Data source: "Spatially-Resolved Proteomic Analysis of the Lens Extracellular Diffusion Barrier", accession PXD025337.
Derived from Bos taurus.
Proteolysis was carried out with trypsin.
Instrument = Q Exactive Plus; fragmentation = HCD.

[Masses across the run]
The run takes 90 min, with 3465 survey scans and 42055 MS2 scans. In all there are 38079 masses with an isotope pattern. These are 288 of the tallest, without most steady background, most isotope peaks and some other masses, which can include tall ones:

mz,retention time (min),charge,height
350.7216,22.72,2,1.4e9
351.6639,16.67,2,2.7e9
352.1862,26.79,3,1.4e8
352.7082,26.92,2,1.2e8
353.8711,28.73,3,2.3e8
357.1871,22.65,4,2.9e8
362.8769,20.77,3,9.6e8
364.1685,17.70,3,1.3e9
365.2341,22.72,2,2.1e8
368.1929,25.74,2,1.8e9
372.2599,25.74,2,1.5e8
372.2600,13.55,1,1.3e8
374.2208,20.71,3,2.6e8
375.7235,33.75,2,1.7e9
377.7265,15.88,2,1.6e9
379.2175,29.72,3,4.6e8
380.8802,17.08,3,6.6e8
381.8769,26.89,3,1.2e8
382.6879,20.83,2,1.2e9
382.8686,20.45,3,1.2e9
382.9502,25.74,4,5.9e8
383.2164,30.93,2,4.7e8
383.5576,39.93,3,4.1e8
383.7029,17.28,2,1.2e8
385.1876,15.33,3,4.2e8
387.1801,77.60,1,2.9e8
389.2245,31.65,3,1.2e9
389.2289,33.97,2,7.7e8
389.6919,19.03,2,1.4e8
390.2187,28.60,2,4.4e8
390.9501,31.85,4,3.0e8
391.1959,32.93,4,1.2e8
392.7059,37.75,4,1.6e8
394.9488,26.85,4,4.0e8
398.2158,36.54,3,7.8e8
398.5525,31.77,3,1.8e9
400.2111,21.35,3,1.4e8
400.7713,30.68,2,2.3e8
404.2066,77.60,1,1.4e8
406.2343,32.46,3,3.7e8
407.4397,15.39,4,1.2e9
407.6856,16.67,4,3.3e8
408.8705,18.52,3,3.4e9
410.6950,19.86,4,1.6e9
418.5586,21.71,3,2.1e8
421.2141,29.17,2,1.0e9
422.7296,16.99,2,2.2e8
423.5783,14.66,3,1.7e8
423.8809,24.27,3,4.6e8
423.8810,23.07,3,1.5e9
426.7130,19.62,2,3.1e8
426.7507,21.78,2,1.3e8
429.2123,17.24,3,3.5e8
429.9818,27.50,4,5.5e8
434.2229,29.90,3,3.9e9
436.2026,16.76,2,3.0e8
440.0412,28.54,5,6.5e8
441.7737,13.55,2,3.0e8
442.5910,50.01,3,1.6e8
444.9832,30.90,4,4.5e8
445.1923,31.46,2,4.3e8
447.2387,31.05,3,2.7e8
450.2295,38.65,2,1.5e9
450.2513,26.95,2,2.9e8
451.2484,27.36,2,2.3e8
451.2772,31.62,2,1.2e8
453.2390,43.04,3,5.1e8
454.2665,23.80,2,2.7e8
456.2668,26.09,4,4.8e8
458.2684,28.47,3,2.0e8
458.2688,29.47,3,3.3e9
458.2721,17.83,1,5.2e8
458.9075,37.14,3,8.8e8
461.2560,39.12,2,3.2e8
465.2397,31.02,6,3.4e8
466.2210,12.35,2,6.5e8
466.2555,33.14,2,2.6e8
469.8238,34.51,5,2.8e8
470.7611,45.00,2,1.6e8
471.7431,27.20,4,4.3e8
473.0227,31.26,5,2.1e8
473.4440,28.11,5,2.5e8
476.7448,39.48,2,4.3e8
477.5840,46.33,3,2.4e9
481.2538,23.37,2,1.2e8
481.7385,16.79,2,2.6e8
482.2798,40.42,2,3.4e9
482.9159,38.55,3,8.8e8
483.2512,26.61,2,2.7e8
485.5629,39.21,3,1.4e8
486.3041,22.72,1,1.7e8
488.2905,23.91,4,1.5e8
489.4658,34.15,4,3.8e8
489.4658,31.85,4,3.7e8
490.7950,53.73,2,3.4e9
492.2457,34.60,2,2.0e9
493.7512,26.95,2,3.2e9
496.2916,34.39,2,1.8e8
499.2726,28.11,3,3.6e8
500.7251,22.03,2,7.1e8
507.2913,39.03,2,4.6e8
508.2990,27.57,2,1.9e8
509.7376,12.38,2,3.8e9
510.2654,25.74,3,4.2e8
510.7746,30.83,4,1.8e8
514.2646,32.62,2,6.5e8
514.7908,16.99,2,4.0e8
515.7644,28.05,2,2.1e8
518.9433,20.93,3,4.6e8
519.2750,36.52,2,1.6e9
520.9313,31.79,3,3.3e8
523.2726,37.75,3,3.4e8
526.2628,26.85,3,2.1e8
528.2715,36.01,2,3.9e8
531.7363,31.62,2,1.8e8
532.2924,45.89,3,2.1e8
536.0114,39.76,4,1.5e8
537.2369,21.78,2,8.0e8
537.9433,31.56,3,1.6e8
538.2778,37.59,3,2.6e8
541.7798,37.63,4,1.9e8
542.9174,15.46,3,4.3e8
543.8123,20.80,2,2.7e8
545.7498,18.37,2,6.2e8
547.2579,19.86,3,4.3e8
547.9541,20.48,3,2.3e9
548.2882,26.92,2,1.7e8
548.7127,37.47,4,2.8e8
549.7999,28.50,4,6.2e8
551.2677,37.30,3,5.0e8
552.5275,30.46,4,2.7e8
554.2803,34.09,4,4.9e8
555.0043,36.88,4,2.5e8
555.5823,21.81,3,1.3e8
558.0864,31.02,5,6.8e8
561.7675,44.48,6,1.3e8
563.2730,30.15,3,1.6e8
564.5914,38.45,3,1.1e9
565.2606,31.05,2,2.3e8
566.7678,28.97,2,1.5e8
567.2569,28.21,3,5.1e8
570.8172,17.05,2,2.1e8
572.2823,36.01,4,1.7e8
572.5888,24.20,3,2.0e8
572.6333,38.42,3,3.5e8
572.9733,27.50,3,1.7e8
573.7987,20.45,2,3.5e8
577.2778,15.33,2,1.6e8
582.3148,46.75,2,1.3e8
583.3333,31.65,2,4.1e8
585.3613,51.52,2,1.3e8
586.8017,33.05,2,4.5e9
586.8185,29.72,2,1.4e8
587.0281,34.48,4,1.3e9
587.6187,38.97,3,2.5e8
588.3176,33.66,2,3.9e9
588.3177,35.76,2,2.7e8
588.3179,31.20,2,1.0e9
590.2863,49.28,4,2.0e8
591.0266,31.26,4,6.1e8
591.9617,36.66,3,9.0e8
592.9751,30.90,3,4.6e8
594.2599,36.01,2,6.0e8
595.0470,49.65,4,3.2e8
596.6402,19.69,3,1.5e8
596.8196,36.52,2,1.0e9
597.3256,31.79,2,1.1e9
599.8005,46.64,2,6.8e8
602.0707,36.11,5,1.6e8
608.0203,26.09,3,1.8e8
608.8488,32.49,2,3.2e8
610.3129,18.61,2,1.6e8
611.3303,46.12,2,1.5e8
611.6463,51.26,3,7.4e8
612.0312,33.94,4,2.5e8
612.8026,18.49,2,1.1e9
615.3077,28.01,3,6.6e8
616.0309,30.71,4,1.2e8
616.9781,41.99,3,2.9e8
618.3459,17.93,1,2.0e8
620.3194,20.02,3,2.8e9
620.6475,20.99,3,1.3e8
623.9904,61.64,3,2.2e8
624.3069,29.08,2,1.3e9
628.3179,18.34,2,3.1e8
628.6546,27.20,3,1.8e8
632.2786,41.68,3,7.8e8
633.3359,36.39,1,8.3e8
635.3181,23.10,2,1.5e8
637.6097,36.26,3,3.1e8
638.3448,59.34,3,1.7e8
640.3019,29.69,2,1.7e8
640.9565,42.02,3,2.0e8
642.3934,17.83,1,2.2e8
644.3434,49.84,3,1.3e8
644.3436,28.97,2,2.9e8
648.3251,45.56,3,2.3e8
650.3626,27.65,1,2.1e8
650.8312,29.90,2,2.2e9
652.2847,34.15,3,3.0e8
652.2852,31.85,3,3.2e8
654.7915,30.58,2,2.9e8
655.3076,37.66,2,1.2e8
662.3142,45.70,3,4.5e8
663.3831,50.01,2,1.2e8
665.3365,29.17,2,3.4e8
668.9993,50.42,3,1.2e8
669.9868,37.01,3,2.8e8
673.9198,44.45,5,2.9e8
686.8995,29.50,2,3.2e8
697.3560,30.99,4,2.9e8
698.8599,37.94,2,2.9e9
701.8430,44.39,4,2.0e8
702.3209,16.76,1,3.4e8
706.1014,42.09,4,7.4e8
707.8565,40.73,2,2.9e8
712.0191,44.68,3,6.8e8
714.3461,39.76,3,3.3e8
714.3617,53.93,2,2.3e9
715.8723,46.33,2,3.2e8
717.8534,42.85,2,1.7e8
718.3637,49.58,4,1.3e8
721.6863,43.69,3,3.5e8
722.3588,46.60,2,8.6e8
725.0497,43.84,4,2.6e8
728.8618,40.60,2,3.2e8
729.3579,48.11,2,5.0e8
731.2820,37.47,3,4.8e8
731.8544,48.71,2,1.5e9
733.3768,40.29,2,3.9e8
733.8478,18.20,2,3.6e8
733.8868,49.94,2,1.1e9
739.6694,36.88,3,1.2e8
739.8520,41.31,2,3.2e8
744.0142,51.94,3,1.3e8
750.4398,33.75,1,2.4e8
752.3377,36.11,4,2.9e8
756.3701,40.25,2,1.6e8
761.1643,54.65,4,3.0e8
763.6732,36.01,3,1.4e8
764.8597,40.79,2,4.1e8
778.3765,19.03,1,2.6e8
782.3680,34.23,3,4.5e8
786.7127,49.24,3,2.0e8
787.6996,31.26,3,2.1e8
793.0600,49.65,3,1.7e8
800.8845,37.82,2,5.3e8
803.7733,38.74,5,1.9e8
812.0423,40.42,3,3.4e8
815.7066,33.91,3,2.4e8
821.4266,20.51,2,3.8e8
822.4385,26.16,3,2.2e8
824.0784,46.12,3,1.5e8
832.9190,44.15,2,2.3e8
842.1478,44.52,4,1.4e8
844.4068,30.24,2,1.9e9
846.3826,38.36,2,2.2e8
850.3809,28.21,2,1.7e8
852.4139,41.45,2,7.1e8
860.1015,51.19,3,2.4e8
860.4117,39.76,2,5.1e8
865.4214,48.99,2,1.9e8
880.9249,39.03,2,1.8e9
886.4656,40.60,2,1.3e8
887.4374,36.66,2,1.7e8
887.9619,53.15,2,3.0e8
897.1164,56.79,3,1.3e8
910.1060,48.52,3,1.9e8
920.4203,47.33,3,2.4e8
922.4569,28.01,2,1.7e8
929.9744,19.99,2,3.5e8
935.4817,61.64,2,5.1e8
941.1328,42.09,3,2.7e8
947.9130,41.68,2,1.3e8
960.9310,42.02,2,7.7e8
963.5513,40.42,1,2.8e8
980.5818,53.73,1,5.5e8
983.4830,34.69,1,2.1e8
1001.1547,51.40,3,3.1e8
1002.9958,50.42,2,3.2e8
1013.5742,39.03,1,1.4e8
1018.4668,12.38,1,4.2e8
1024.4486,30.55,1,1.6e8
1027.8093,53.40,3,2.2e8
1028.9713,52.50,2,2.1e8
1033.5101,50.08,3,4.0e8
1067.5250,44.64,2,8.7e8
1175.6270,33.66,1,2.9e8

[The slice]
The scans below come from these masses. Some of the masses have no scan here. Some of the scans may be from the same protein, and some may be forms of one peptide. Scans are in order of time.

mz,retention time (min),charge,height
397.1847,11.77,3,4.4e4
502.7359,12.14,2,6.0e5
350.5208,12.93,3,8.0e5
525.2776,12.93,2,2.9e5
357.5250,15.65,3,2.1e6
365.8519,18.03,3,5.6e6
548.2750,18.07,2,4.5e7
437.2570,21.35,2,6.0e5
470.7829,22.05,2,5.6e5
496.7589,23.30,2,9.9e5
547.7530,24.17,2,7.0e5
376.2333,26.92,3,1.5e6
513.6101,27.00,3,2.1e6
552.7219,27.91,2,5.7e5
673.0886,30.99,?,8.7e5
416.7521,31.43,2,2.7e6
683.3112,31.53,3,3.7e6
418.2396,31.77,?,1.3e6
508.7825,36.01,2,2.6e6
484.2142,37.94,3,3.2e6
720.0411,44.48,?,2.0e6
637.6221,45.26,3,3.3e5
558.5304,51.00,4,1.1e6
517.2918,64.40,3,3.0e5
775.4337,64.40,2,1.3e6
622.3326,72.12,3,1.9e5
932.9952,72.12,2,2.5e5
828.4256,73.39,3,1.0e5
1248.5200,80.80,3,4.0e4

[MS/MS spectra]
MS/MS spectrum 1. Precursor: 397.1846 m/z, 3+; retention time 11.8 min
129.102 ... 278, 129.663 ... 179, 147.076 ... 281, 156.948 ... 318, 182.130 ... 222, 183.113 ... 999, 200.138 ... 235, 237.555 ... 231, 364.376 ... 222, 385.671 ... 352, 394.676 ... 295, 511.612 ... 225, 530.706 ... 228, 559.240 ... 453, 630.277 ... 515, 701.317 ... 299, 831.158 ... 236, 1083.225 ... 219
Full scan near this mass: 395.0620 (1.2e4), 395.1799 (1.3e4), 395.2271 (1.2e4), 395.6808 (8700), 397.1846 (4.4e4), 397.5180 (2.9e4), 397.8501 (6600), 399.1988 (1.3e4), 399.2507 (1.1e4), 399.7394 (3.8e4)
Potential peptides:
1) QVSSSAAC[+57.0215]HSR | very likely
Matched peaks: 200.138 a2 | 385.671 y7-H2O++ | 394.676 y7++ | 559.240 y4 | 630.277 y5 | 701.317 y6

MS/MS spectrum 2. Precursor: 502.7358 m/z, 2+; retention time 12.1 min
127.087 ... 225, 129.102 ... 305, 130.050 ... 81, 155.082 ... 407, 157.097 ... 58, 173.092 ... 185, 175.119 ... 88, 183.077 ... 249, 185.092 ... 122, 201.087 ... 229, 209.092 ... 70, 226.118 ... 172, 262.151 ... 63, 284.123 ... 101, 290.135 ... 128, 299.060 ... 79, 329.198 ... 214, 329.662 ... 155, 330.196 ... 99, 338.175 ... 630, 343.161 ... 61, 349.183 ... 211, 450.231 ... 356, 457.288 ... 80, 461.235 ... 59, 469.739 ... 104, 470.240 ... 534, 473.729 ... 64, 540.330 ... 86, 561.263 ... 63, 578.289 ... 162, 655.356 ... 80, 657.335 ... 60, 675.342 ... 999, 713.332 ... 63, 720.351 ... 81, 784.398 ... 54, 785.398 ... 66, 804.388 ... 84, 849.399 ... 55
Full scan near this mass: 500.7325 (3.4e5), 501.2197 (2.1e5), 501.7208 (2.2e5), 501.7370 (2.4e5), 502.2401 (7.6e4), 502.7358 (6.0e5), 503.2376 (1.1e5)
Potential peptides:
1) EAEPQTSSR | near certain
Matched peaks: 173.092 a2 | 175.119 y1 | 183.077 b2-H2O | 201.087 b2 | 226.118 int(PQ) | 262.151 y2 | 329.662 y6-NH3++ | 338.175 y6++ | 349.183 y3 | 450.231 y4 | 561.263 y5-NH3 | 578.289 y5 | 657.335 y6-H2O | 675.342 y6 | 804.388 y7

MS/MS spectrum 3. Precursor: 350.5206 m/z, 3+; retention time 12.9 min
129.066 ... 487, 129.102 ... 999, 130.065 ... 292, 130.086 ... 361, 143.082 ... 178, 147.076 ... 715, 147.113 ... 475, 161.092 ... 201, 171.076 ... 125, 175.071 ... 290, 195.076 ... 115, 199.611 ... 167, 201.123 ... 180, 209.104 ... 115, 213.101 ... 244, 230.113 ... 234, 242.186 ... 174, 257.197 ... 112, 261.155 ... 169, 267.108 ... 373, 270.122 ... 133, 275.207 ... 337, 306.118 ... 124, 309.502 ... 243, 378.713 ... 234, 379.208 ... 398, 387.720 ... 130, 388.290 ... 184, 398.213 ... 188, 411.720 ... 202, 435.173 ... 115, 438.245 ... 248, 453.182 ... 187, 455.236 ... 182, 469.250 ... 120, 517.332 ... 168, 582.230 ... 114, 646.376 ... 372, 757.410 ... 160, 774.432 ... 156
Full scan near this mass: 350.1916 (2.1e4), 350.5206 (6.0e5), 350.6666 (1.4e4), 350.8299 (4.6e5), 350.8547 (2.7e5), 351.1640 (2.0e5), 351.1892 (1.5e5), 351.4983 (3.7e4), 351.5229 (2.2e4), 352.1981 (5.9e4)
Potential peptides:
1) SSTQEEIKK | near certain
Matched peaks: 129.102 y1-H2O | 130.086 y1-NH3 | 147.076 a2 | 147.113 y1 | 175.071 b2 | 230.113 int(TQ) | 242.186 int(IK) | 257.197 y2-H2O | 275.207 y2 | 378.713 y6-H2O++ | 379.208 y6-NH3++ | 387.720 y6++ | 388.290 y3 | 438.245 y7++ | 517.332 y4 | 646.376 y5 | 757.410 y6-NH3 | 774.432 y6

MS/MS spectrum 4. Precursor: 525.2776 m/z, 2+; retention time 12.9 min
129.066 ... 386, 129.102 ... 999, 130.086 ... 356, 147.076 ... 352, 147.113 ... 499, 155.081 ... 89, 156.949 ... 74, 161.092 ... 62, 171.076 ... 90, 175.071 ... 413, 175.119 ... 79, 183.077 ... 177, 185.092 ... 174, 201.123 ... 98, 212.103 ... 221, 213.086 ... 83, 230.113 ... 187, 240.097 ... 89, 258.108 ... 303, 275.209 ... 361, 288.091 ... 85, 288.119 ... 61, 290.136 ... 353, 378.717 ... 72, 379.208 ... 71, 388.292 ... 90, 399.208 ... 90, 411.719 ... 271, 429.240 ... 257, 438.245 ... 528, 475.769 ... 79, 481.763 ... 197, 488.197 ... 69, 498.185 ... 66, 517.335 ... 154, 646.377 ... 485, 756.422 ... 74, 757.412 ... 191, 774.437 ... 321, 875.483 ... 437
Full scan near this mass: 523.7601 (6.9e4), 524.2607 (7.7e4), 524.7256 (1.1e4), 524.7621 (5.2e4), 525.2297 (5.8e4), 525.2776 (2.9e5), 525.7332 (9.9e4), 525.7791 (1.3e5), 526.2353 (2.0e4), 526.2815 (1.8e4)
The same neutral mass as scan 3, in a different charge state and at about the same time. The peaks in common include that scan's b2, y1, y2, y3, y4, y5, y6 and y7++.
Potential peptides:
1) SSTQEEIKK | near certain
Matched peaks: 129.102 y1-H2O | 130.086 y1-NH3 | 147.076 a2 | 147.113 y1 | 175.071 b2 | 212.103 int(TQ-H2O) | 230.113 int(TQ) | 258.108 b3-H2O | 275.209 y2 | 378.717 y6-H2O++ | 379.208 y6-NH3++ | 388.292 y3 | 429.240 y7-H2O++ | 438.245 y7++ | 481.763 y8++ | 488.197 int(TQEE) | 517.335 y4 | 646.377 y5 | 756.422 y6-H2O | 757.412 y6-NH3 | 774.437 y6 | 875.483 y7

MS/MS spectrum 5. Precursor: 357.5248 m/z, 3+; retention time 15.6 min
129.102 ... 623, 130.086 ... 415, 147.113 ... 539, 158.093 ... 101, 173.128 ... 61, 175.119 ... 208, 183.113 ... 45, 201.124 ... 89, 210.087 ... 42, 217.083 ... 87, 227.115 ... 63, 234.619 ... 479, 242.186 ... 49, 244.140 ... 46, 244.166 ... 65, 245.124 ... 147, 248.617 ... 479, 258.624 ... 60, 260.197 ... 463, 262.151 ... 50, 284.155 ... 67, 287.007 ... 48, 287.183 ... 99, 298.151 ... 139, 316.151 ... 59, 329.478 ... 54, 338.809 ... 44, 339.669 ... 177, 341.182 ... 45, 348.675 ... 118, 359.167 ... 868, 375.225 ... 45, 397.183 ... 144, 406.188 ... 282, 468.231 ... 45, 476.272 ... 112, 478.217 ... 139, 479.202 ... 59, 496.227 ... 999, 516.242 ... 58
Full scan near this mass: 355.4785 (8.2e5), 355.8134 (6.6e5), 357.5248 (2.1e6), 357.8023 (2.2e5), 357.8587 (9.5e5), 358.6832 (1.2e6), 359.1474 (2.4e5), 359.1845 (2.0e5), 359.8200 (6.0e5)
Potential peptides:
1) RSDHVTDLK | near certain
Matched peaks: 129.102 y1-H2O | 130.086 y1-NH3 | 147.113 y1 | 173.128 int(VT-CO) | 183.113 int(VT-H2O) | 201.124 int(VT) | 217.083 int(TD) | 227.115 b2-NH3 | 242.186 y2-H2O | 244.140 b2 | 248.617 b4++ | 260.197 y2 | 298.151 b5++ | 316.151 int(VTD) | 339.669 b6-H2O++ | 348.675 b6++ | 359.167 b3 | 375.225 y3 | 397.183 b7-H2O++ | 406.188 b7++ | 468.231 a4 | 476.272 y4 | 478.217 b4-H2O | 479.202 b4-NH3 | 496.227 b4

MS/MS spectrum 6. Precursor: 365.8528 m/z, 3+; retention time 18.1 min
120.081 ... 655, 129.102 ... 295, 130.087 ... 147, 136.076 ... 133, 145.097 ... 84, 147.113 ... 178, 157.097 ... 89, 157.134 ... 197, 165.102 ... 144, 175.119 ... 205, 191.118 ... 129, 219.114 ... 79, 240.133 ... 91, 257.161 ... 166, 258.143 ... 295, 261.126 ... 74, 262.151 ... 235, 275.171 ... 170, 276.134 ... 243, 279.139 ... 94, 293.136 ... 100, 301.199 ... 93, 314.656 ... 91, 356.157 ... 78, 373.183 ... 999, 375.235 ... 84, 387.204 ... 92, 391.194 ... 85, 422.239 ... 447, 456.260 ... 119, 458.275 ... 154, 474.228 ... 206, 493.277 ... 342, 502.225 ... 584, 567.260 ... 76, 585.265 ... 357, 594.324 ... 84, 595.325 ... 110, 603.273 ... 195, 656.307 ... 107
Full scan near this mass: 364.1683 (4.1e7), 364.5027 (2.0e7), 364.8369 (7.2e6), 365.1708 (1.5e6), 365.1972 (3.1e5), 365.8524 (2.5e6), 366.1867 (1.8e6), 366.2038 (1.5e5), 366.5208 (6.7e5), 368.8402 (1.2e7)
Potential peptides:
1) RTDETAFQK | near certain
Matched peaks: 120.081 immonium F | 129.102 y1-H2O | 130.087 y1-NH3 | 147.113 y1 | 191.118 int(AF-CO) | 219.114 int(AF) | 257.161 y2-H2O | 258.143 y2-NH3 | 275.171 y2 | 276.134 int(FQ) | 293.136 b5-H2O++ | 356.157 b3-NH3 | 373.183 b3 | 422.239 y3 | 474.228 a4 | 493.277 y4 | 502.225 b4 | 585.265 b5-H2O | 594.324 y5 | 603.273 b5

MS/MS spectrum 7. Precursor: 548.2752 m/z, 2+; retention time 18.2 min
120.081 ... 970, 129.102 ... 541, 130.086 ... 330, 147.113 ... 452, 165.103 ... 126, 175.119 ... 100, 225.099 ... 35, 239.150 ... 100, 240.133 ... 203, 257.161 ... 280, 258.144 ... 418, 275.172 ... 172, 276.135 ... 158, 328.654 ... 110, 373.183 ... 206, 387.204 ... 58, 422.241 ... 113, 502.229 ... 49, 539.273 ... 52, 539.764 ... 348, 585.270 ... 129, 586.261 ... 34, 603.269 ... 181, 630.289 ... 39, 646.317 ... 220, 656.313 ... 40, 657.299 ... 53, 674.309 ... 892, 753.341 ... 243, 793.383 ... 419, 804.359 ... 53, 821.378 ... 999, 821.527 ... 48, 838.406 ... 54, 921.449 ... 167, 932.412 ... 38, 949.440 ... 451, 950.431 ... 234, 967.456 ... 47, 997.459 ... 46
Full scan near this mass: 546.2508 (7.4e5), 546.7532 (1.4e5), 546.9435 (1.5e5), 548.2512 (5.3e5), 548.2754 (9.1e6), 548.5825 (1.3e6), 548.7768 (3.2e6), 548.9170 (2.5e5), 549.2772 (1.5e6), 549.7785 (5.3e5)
Same neutral mass as scan 6, in a different charge state and at about the same time. The peaks in common include scan 6's b3, b4, b5, y1, y2 and y3.
Potential peptides:
1) RTDETAFQK | near certain
Matched peaks: 120.081 immonium F | 129.102 y1-H2O | 130.086 y1-NH3 | 147.113 y1 | 257.161 y2-H2O | 258.144 y2-NH3 | 275.172 y2 | 276.135 int(FQ) | 328.654 b6-H2O++ | 373.183 b3 | 422.241 y3 | 502.229 b4 | 539.273 prec-H2O++ | 539.764 prec-NH3++ | 585.270 b5-H2O | 603.269 b5 | 646.317 a6 | 674.309 b6 | 793.383 a7 | 804.359 b7-NH3 | 821.378 b7 | 838.406 y7 | 921.449 a8 | 932.412 b8-NH3 | 949.440 b8

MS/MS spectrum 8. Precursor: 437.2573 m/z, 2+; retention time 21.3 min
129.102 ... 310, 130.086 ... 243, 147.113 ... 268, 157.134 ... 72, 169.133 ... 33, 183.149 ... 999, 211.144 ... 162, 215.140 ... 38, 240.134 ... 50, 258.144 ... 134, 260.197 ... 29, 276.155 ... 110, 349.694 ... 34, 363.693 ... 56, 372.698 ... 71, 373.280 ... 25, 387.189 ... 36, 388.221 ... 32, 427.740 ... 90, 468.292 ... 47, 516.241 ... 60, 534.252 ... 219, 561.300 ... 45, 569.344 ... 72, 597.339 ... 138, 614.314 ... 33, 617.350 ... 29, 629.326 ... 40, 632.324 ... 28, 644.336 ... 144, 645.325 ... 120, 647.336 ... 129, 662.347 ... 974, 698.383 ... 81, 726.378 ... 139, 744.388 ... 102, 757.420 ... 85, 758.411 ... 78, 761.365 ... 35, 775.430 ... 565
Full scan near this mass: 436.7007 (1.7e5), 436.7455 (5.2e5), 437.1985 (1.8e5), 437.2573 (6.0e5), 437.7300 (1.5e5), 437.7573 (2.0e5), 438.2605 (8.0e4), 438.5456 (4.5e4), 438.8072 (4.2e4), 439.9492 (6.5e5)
Potential peptides:
1) KQEDLLK | likely
Matched peaks: 129.102 y1-H2O | 130.086 y1-NH3 | 147.113 y1 | 240.134 b2-NH3 | 260.197 y2 | 373.280 y3 | 614.314 b5 | 617.350 y5

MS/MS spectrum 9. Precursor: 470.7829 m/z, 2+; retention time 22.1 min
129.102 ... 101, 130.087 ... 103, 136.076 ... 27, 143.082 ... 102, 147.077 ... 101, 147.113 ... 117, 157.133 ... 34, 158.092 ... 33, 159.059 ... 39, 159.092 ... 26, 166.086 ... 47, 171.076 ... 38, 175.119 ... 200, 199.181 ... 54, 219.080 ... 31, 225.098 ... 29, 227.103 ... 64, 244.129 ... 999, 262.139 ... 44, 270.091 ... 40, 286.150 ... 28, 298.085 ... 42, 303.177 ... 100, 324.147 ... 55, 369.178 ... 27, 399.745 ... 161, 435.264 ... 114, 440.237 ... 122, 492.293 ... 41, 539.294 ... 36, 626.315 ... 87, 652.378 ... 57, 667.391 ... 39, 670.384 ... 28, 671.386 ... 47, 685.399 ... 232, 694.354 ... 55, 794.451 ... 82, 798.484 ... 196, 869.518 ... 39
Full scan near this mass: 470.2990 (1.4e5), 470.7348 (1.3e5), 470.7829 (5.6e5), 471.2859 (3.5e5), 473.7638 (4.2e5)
Potential peptides:
1) AALGRPLDK | near certain
Matched peaks: 129.102 y1-H2O | 130.087 y1-NH3 | 143.082 b2 | 147.113 y1 | 244.129 y2-H2O | 262.139 y2 | 399.745 y7++ | 435.264 y8++ | 667.391 y6-H2O | 685.399 y6 | 794.451 b8 | 798.484 y7 | 869.518 y8

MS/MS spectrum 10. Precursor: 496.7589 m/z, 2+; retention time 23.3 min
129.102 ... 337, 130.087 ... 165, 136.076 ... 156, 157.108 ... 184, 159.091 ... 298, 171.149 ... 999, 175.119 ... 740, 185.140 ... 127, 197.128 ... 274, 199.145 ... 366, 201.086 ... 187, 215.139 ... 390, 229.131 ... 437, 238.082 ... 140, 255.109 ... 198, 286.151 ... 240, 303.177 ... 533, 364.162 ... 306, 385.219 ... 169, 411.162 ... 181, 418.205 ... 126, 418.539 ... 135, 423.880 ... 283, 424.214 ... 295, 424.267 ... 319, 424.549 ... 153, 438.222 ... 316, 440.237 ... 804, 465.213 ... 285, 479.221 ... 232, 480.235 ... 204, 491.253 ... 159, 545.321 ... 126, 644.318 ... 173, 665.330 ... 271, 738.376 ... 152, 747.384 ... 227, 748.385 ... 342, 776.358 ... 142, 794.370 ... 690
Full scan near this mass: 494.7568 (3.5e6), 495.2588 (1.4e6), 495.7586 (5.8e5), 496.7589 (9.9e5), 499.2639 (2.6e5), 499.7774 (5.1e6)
Potential peptides:
1) VVESLTC[+57.0215]GK | near certain
Matched peaks: 129.102 y1-H2O | 130.087 y1-NH3 | 171.149 a2 | 199.145 b2 | 364.162 y3 | 438.222 y8-H2O++ | 465.213 y4 | 665.330 y6 | 776.358 y7-H2O | 794.370 y7

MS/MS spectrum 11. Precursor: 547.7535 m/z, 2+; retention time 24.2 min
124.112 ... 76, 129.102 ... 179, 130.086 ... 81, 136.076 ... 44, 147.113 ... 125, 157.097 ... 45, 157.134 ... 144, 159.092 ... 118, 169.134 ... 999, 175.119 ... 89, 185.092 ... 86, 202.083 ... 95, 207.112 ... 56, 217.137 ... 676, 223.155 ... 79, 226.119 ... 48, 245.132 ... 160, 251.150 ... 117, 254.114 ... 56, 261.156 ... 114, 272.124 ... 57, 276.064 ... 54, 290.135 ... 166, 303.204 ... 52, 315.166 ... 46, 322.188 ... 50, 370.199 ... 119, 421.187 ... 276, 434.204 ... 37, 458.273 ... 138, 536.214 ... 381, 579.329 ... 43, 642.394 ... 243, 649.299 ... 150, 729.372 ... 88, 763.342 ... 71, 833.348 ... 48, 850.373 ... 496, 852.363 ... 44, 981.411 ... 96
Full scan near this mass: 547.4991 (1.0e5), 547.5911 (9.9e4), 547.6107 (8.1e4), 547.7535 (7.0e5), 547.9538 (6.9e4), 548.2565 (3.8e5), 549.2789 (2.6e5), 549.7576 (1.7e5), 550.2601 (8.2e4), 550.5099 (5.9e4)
Potential peptides:
1) LMSNLDC[+57.0215]NK | near certain
Matched peaks: 129.102 y1-H2O | 130.086 y1-NH3 | 147.113 y1 | 202.083 int(SN) | 217.137 a2 | 245.132 b2 | 261.156 y2 | 276.064 int(DC[+57.0215]) | 315.166 int(SNL) | 421.187 y3 | 536.214 y4 | 649.299 y5 | 763.342 y6 | 833.348 y7-NH3 | 850.373 y7 | 981.411 y8

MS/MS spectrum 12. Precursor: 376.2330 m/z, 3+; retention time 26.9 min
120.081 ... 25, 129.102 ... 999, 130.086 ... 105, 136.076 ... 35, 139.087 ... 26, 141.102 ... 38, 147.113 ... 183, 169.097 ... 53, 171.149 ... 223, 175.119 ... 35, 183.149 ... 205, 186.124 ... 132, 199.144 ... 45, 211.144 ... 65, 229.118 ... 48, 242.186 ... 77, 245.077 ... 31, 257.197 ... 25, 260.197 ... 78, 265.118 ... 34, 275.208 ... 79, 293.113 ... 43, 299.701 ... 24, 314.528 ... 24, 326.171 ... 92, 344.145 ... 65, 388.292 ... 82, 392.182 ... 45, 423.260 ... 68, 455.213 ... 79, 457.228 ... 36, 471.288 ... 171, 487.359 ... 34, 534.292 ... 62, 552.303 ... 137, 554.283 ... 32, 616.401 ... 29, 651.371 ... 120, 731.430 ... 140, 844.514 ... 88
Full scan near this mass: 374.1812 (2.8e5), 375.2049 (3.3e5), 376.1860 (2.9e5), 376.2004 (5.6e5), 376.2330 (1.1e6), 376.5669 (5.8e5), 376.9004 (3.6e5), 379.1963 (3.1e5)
Potential peptides:
1) GKPLDEVLKK | near certain
Matched peaks: 129.102 y1-H2O | 130.086 y1-NH3 | 147.113 y1 | 169.097 b2-NH3 | 186.124 b2 | 257.197 y2-H2O | 275.208 y2 | 299.701 y5-H2O++ | 314.528 y8+++ | 326.171 int(PLD) | 344.145 int(DEV) | 388.292 y3 | 455.213 int(PLDE) | 457.228 int(LDEV) | 471.288 y8++ | 487.359 y4 | 554.283 int(PLDEV) | 616.401 y5 | 731.430 y6 | 844.514 y7

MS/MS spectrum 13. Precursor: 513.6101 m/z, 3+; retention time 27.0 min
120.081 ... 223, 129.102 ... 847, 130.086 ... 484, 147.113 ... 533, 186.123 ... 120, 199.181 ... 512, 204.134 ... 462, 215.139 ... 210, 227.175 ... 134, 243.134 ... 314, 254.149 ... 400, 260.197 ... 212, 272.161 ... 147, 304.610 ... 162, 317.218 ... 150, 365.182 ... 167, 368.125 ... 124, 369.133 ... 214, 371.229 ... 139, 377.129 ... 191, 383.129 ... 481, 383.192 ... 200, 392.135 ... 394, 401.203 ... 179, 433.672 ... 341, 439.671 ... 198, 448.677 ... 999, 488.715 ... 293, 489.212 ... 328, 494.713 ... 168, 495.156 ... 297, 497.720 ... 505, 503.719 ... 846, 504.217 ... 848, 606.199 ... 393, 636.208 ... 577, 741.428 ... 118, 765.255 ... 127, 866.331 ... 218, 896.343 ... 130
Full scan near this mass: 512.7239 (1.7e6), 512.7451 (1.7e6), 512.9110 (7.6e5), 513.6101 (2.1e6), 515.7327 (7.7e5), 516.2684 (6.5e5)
Potential peptides:
1) LLENAQEHSTVIGK | very likely
Matched peaks: 129.102 y1-H2O | 130.086 y1-NH3 | 147.113 y1 | 186.123 y2-H2O | 199.181 a2 | 204.134 y2 | 227.175 b2 | 317.218 y3 | 741.428 y7

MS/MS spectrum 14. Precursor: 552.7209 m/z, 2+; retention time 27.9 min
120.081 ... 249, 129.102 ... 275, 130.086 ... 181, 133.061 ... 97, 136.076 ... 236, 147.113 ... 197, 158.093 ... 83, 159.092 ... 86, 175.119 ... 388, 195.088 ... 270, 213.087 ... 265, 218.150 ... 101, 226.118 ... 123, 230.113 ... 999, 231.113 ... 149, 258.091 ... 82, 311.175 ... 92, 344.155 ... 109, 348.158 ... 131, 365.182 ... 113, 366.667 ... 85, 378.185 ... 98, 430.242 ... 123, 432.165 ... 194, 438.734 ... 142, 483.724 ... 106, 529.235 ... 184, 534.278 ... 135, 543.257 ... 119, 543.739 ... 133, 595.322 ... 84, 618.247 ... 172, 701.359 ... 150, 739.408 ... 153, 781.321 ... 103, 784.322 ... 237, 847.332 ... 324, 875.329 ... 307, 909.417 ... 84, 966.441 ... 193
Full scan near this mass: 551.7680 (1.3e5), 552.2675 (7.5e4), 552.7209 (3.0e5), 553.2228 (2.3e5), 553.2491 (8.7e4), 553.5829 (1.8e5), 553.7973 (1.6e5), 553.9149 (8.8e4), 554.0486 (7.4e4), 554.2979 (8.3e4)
Potential peptides:
1) C[+57.0215]DRWPC[+57.0215]PN | near certain
Matched peaks: 133.061 y1 | 159.092 immonium W | 213.087 y2-NH3 | 230.113 y2 | 432.165 b3 | 618.247 b4 | 847.332 a6 | 875.329 b6

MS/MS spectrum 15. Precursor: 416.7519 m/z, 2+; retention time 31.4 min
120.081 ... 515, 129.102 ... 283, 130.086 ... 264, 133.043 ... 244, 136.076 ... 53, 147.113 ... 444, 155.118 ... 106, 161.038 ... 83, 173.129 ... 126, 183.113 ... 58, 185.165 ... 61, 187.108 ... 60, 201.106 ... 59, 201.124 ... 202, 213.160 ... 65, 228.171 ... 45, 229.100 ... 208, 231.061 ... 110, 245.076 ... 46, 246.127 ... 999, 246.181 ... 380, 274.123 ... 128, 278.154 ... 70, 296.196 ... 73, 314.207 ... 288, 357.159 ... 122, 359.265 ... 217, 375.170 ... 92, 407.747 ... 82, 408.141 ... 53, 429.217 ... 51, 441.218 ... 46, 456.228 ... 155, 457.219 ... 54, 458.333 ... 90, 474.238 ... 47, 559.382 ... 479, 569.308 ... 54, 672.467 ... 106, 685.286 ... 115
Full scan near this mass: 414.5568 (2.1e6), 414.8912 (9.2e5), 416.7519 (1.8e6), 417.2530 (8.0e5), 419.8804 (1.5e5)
Potential peptides:
1) C[+57.0215]LTVIVK | near certain
Matched peaks: 129.102 y1-H2O | 130.086 y1-NH3 | 133.043 a1 | 147.113 y1 | 173.129 int(TV-CO) | 183.113 int(TV-H2O) | 185.165 int(VI-CO) | 201.124 int(TV) | 213.160 int(VI) | 228.171 y2-H2O | 246.127 a2 | 246.181 y2 | 274.123 b2 | 296.196 int(LTV-H2O) | 314.207 int(LTV) | 357.159 b3-H2O | 359.265 y3 | 375.170 b3 | 407.747 prec-H2O++ | 456.228 b4-H2O | 458.333 y4 | 474.238 b4 | 559.382 y5 | 569.308 b5-H2O | 672.467 y6

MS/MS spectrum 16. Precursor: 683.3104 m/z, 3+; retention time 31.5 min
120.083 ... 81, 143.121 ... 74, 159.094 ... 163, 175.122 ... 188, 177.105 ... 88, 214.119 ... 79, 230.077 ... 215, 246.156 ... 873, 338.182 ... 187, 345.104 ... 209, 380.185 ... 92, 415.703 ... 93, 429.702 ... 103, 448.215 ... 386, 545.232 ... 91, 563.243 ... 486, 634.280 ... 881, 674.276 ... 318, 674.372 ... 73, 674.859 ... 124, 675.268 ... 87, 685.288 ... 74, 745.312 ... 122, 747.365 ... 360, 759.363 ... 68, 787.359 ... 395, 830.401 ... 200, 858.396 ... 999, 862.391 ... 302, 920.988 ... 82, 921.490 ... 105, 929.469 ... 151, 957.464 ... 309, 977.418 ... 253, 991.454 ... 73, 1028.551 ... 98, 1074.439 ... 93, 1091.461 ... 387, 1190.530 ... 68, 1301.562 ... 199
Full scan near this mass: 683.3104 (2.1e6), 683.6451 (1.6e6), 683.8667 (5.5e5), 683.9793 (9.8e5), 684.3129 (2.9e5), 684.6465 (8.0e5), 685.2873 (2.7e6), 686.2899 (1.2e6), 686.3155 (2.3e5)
Potential peptides:
1) GDRSEELAVNDDLADSDAR | near certain
Matched peaks: 175.122 y1 | 214.119 int(VN) | 230.077 int(ND) | 246.156 y2 | 345.104 int(NDD) | 429.702 b8++ | 448.215 y4 | 545.232 b5 | 563.243 y5 | 634.280 y6 | 674.276 b6 | 747.365 y7 | 759.363 a7 | 787.359 b7 | 830.401 a8 | 858.396 b8 | 862.391 y8 | 929.469 a9 | 957.464 b9 | 977.418 y9 | 1074.439 y10-NH3 | 1091.461 y10 | 1190.530 y11 | 1301.562 b12

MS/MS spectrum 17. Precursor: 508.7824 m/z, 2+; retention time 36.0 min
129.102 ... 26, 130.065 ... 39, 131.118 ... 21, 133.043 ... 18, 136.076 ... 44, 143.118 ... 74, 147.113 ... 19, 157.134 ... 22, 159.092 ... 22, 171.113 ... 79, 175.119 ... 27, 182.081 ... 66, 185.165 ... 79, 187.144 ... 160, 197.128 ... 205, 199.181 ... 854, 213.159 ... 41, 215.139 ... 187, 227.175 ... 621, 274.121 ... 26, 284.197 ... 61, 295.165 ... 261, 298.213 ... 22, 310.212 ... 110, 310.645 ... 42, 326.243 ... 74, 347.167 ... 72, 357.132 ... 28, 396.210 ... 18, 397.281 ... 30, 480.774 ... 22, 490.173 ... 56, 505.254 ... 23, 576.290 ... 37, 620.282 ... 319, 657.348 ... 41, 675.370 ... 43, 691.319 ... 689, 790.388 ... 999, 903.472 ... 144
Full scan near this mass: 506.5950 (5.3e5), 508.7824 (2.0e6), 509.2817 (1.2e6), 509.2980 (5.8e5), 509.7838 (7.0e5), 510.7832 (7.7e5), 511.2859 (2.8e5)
Potential peptides:
1) ILVALC[+57.0215]GRD | near certain
Matched peaks: 133.043 immonium C(cam) | 143.118 int(VA-CO) | 171.113 int(VA) | 185.165 int(LV-CO) | 199.181 a2 | 213.159 int(LV) | 227.175 b2 | 274.121 int(LC[+57.0215]) | 284.197 int(LVA) | 310.645 y5++ | 326.243 b3 | 347.167 y3 | 397.281 b4 | 490.173 y4-NH3 | 620.282 y5 | 691.319 y6 | 790.388 y7 | 903.472 y8

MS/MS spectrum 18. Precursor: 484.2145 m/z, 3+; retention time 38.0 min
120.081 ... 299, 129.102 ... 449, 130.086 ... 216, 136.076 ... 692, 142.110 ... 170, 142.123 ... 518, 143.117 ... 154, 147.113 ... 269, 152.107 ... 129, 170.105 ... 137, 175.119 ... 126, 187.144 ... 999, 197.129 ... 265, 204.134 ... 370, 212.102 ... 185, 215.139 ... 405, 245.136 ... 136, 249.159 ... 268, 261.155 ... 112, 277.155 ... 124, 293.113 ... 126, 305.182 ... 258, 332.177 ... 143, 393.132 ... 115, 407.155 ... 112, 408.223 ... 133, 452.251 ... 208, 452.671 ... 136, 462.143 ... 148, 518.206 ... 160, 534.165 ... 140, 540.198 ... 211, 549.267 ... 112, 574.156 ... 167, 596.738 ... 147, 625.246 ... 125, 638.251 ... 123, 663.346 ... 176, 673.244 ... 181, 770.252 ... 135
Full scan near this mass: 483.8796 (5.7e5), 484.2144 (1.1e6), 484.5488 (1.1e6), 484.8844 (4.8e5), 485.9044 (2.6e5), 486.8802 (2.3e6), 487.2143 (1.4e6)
Potential peptides: no reliable match

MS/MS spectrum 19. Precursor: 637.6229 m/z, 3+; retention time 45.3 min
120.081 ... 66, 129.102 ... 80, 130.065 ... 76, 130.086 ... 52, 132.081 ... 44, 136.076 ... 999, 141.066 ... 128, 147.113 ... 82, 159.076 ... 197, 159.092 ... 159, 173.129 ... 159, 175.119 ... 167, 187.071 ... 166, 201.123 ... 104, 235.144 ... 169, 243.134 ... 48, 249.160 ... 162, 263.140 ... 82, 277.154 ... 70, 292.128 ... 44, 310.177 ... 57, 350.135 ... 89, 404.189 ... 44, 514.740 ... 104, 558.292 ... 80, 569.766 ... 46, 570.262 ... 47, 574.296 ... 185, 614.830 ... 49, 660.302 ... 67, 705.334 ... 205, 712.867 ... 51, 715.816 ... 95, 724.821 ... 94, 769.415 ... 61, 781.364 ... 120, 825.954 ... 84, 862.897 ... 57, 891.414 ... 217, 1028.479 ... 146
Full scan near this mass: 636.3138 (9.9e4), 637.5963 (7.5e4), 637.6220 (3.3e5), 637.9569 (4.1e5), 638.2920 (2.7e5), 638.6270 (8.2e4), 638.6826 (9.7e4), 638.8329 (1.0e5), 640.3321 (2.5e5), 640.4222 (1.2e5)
Potential peptides:
1) GEYLEYQHWMGLNDR | likely
Matched peaks: 136.076 immonium Y | 159.076 a2 | 159.092 immonium W | 175.119 y1 | 187.071 b2 | 243.134 int(LE) | 249.160 int(YL-CO) | 277.154 int(YL) | 292.128 int(YQ) | 350.135 b3 | 404.189 y3 | 514.740 y8++ | 569.766 y9-H2O++ | 570.262 y9-NH3++ | 574.296 y5 | 660.302 y10++ | 705.334 y6 | 715.816 y11-H2O++ | 724.821 y11++ | 781.364 y12++ | 862.897 y13++ | 891.414 y7 | 1028.479 y8

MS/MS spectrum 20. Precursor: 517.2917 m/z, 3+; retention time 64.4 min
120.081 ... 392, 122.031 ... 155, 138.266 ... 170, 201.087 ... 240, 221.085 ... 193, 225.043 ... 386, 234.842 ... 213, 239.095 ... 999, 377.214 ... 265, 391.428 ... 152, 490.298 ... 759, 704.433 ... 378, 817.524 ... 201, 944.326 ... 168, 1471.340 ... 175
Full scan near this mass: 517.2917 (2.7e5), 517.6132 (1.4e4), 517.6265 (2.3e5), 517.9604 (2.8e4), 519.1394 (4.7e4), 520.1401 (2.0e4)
Potential peptides:
1) GTDVNVFITILTTR | very likely
Matched peaks: 120.081 immonium F | 377.214 y3 | 490.298 y4 | 704.433 y6 | 817.524 y7

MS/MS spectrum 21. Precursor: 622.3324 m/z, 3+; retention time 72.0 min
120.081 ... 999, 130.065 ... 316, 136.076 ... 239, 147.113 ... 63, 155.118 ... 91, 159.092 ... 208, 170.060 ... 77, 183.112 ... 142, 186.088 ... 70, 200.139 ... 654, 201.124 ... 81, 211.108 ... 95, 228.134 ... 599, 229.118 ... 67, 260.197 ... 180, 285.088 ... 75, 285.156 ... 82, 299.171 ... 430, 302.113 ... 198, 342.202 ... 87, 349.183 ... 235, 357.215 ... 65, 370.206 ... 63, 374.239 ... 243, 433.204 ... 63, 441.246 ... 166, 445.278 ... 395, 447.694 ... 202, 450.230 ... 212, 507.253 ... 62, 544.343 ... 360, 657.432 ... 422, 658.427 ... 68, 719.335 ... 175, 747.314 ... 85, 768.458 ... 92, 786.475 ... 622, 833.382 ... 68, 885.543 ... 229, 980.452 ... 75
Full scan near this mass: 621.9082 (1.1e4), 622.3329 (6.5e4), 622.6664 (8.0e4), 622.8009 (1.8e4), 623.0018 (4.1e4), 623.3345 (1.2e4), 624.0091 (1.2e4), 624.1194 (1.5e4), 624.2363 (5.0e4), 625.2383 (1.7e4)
Potential peptides:
1) NLAAAYDNFVELVANLK | near certain
Matched peaks: 120.081 immonium F | 136.076 immonium Y | 147.113 y1 | 186.088 int(AN) | 200.139 a2 | 201.124 int(VE-CO) | 211.108 b2-NH3 | 228.134 b2 | 229.118 int(VE) | 260.197 y2 | 285.156 int(VAN) | 299.171 b3 | 342.202 int(VEL) | 357.215 y3-NH3 | 370.206 b4 | 374.239 y3 | 441.246 b5 | 445.278 y4 | 544.343 y5 | 657.432 y6 | 719.335 b7 | 768.458 y7-H2O | 786.475 y7 | 833.382 b8 | 885.543 y8 | 980.452 b9

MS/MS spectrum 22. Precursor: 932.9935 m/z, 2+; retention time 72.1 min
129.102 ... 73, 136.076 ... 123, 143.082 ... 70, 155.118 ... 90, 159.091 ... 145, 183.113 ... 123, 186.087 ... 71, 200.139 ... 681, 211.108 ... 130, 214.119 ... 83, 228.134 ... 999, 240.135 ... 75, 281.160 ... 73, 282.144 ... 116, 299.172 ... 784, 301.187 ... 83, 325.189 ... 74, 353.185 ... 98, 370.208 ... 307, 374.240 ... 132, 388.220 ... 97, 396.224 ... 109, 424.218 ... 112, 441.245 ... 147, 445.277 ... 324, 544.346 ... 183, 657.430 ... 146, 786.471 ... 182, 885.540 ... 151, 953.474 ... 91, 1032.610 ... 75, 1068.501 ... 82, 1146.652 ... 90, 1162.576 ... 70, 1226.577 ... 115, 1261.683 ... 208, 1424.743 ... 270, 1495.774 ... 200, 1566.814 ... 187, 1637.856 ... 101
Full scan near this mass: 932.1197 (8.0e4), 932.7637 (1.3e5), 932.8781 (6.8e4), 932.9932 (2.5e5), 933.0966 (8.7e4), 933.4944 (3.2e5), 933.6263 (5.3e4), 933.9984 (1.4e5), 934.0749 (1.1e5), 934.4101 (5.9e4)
Same neutral mass as scan 21, at another charge and at about the same time. Recurring here: scan 21's b4, b5, y3, y4, y5, y6, y7 and y8.
Potential peptides:
1) NLAAAYDNFVELVANLK | near certain
Matched peaks: 129.102 y1-H2O | 136.076 immonium Y | 143.082 int(AA) | 186.087 int(AN) | 200.139 a2 | 211.108 b2-NH3 | 214.119 int(AAA) | 228.134 b2 | 281.160 b3-H2O | 282.144 b3-NH3 | 299.172 b3 | 353.185 b4-NH3 | 370.208 b4 | 374.240 y3 | 424.218 b5-NH3 | 441.245 b5 | 445.277 y4 | 544.346 y5 | 657.430 y6 | 786.471 y7 | 885.540 y8 | 1032.610 y9 | 1146.652 y10 | 1261.683 y11 | 1424.743 y12 | 1495.774 y13 | 1566.814 y14 | 1637.856 y15

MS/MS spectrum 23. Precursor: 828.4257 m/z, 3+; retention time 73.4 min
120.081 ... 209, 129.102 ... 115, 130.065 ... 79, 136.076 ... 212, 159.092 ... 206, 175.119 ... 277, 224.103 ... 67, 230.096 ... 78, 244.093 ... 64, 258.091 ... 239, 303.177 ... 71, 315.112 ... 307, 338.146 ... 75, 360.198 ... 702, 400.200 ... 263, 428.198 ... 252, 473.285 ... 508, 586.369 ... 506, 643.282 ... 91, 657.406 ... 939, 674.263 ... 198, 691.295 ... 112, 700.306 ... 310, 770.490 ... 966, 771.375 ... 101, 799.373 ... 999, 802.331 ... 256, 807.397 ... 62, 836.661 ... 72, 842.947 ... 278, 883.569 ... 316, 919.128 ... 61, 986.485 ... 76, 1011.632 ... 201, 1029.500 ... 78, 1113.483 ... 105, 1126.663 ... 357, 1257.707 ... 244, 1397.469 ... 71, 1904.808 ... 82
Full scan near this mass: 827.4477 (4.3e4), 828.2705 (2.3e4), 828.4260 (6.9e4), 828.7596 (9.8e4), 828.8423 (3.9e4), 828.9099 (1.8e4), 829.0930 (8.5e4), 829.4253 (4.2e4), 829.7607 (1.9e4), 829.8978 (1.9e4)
Potential peptides:
1) AEHSFAGVPC[+57.0215]GIMDQLIALLGQR | near certain
Matched peaks: 120.081 immonium F | 175.119 y1 | 230.096 int(PC[+57.0215]-CO) | 244.093 int(DQ) | 258.091 int(PC[+57.0215]) | 303.177 y2 | 315.112 int(PC[+57.0215]G) | 338.146 b3 | 360.198 y3 | 428.198 int(PC[+57.0215]GI) | 473.285 y4 | 586.369 y5 | 643.282 b6 | 657.406 y6 | 674.263 int(PC[+57.0215]GIMD) | 700.306 b7 | 770.490 y7 | 771.375 a8 | 799.373 b8 | 842.947 y15++ | 883.569 y8 | 1011.632 y9 | 1113.483 b11 | 1126.663 y10 | 1257.707 y11

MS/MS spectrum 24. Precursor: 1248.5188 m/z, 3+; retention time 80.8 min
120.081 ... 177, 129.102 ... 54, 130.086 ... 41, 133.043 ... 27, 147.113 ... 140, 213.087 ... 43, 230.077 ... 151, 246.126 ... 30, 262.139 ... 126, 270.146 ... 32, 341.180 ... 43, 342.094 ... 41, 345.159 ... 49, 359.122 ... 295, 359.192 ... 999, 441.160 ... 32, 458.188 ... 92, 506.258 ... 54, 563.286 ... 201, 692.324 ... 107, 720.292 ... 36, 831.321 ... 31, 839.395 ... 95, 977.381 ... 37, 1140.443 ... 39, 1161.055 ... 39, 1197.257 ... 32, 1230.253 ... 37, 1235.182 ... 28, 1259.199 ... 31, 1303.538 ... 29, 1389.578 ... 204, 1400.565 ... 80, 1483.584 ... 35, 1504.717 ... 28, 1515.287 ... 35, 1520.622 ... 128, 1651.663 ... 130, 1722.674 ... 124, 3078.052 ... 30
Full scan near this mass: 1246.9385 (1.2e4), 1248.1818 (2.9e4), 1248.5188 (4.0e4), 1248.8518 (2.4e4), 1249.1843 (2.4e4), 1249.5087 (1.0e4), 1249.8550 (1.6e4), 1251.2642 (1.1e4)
Potential peptides:
1) DNEVDFQEYC[+57.0215]VFLSC[+57.0215]IAMMC[+57.0215]NEFFEGFPDK isolated at M+2 | near certain
Matched peaks: 120.081 immonium F | 129.102 y1-H2O | 130.086 y1-NH3 | 133.043 immonium C(cam) | 147.113 y1 | 213.087 int(PD) | 230.077 b2 | 262.139 y2 | 341.180 y3-H2O | 342.094 b3-NH3 | 345.159 int(C[+57.0215]IA) | 359.122 b3 | 359.192 y3 | 441.160 b4-NH3 | 458.188 b4 | 506.258 y4 | 563.286 y5 | 692.324 y6 | 720.292 b6 | 831.321 b7-NH3 | 839.395 y7 | 977.381 b8 | 1140.443 b9 | 1389.578 y11 | 1520.622 y12 | 1651.663 y13 | 1722.674 y14

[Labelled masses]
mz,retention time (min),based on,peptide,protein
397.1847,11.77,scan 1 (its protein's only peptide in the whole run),QVSSSAAC[+57.0215]HSR,PRMT7 (rests on one peptide)
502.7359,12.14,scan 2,EAEPQTSSR,GJA3
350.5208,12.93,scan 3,SSTQEEIKK,CFL2
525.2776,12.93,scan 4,SSTQEEIKK,CFL2
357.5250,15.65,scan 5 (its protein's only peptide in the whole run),RSDHVTDLK,MGARP (rests on one peptide)
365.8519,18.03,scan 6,RTDETAFQK,S100A4
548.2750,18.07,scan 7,RTDETAFQK,S100A4
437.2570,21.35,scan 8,KQEDLLK (uncertain),"PDCD6IP, if the peptide is right"
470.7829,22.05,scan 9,AALGRPLDK,PDCD6IP
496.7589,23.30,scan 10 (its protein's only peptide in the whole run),VVESLTC[+57.0215]GK,TDRD7 (rests on one peptide)
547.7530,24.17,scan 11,LMSNLDC[+57.0215]NK,S100A4
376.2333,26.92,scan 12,GKPLDEVLKK,ANXA1
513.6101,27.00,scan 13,LLENAQEHSTVIGK,GJA3
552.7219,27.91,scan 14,C[+57.0215]DRWPC[+57.0215]PN,GJA3
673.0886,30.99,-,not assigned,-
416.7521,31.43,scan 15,C[+57.0215]LTVIVK,ANXA1
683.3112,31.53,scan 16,GDRSEELAVNDDLADSDAR,ANXA1
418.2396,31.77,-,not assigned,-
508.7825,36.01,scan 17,ILVALC[+57.0215]GRD,ANXA1
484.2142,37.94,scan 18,not assigned,-
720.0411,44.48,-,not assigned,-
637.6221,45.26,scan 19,GEYLEYQHWMGLNDR (uncertain),-
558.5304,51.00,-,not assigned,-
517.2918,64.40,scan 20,GTDVNVFITILTTR,ANXA1
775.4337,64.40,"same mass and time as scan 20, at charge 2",GTDVNVFITILTTR,ANXA1
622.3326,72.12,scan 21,NLAAAYDNFVELVANLK,PDCD6IP
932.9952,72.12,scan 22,NLAAAYDNFVELVANLK,PDCD6IP
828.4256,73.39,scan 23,AEHSFAGVPC[+57.0215]GIMDQLIALLGQR,GALK1
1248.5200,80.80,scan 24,DNEVDFQEYC[+57.0215]VFLSC[+57.0215]IAMMC[+57.0215]NEFFEGFPDK isolated at M+2,S100A4

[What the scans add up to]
- Scans 2, 13 and 14: 3 peptides of Gap junction alpha-3 protein (GJA3, P41987). These scans cover residues 10-23, 177-184 and 323-331 of its 407 residues.
- Scans 6, 7, 11 and 24: 3 peptides of Protein S100-A4 (S100A4, P35466). These scans cover residues 49-96 of its 101 residues.
- Scans 9, 21 and 22: 2 peptides of Programmed cell death 6-interacting protein (PDCD6IP, E1BKM4). These scans cover residues 52-60 and 660-676 of its 880 residues. Scan 8 may belong here too.
- Scans 12, 15, 16, 17 and 20: 5 peptides of Annexin A1 (ANXA1, P46193). These scans cover residues 89-98, 186-204, 215-228, 263-269 and 338-346 of its 346 residues.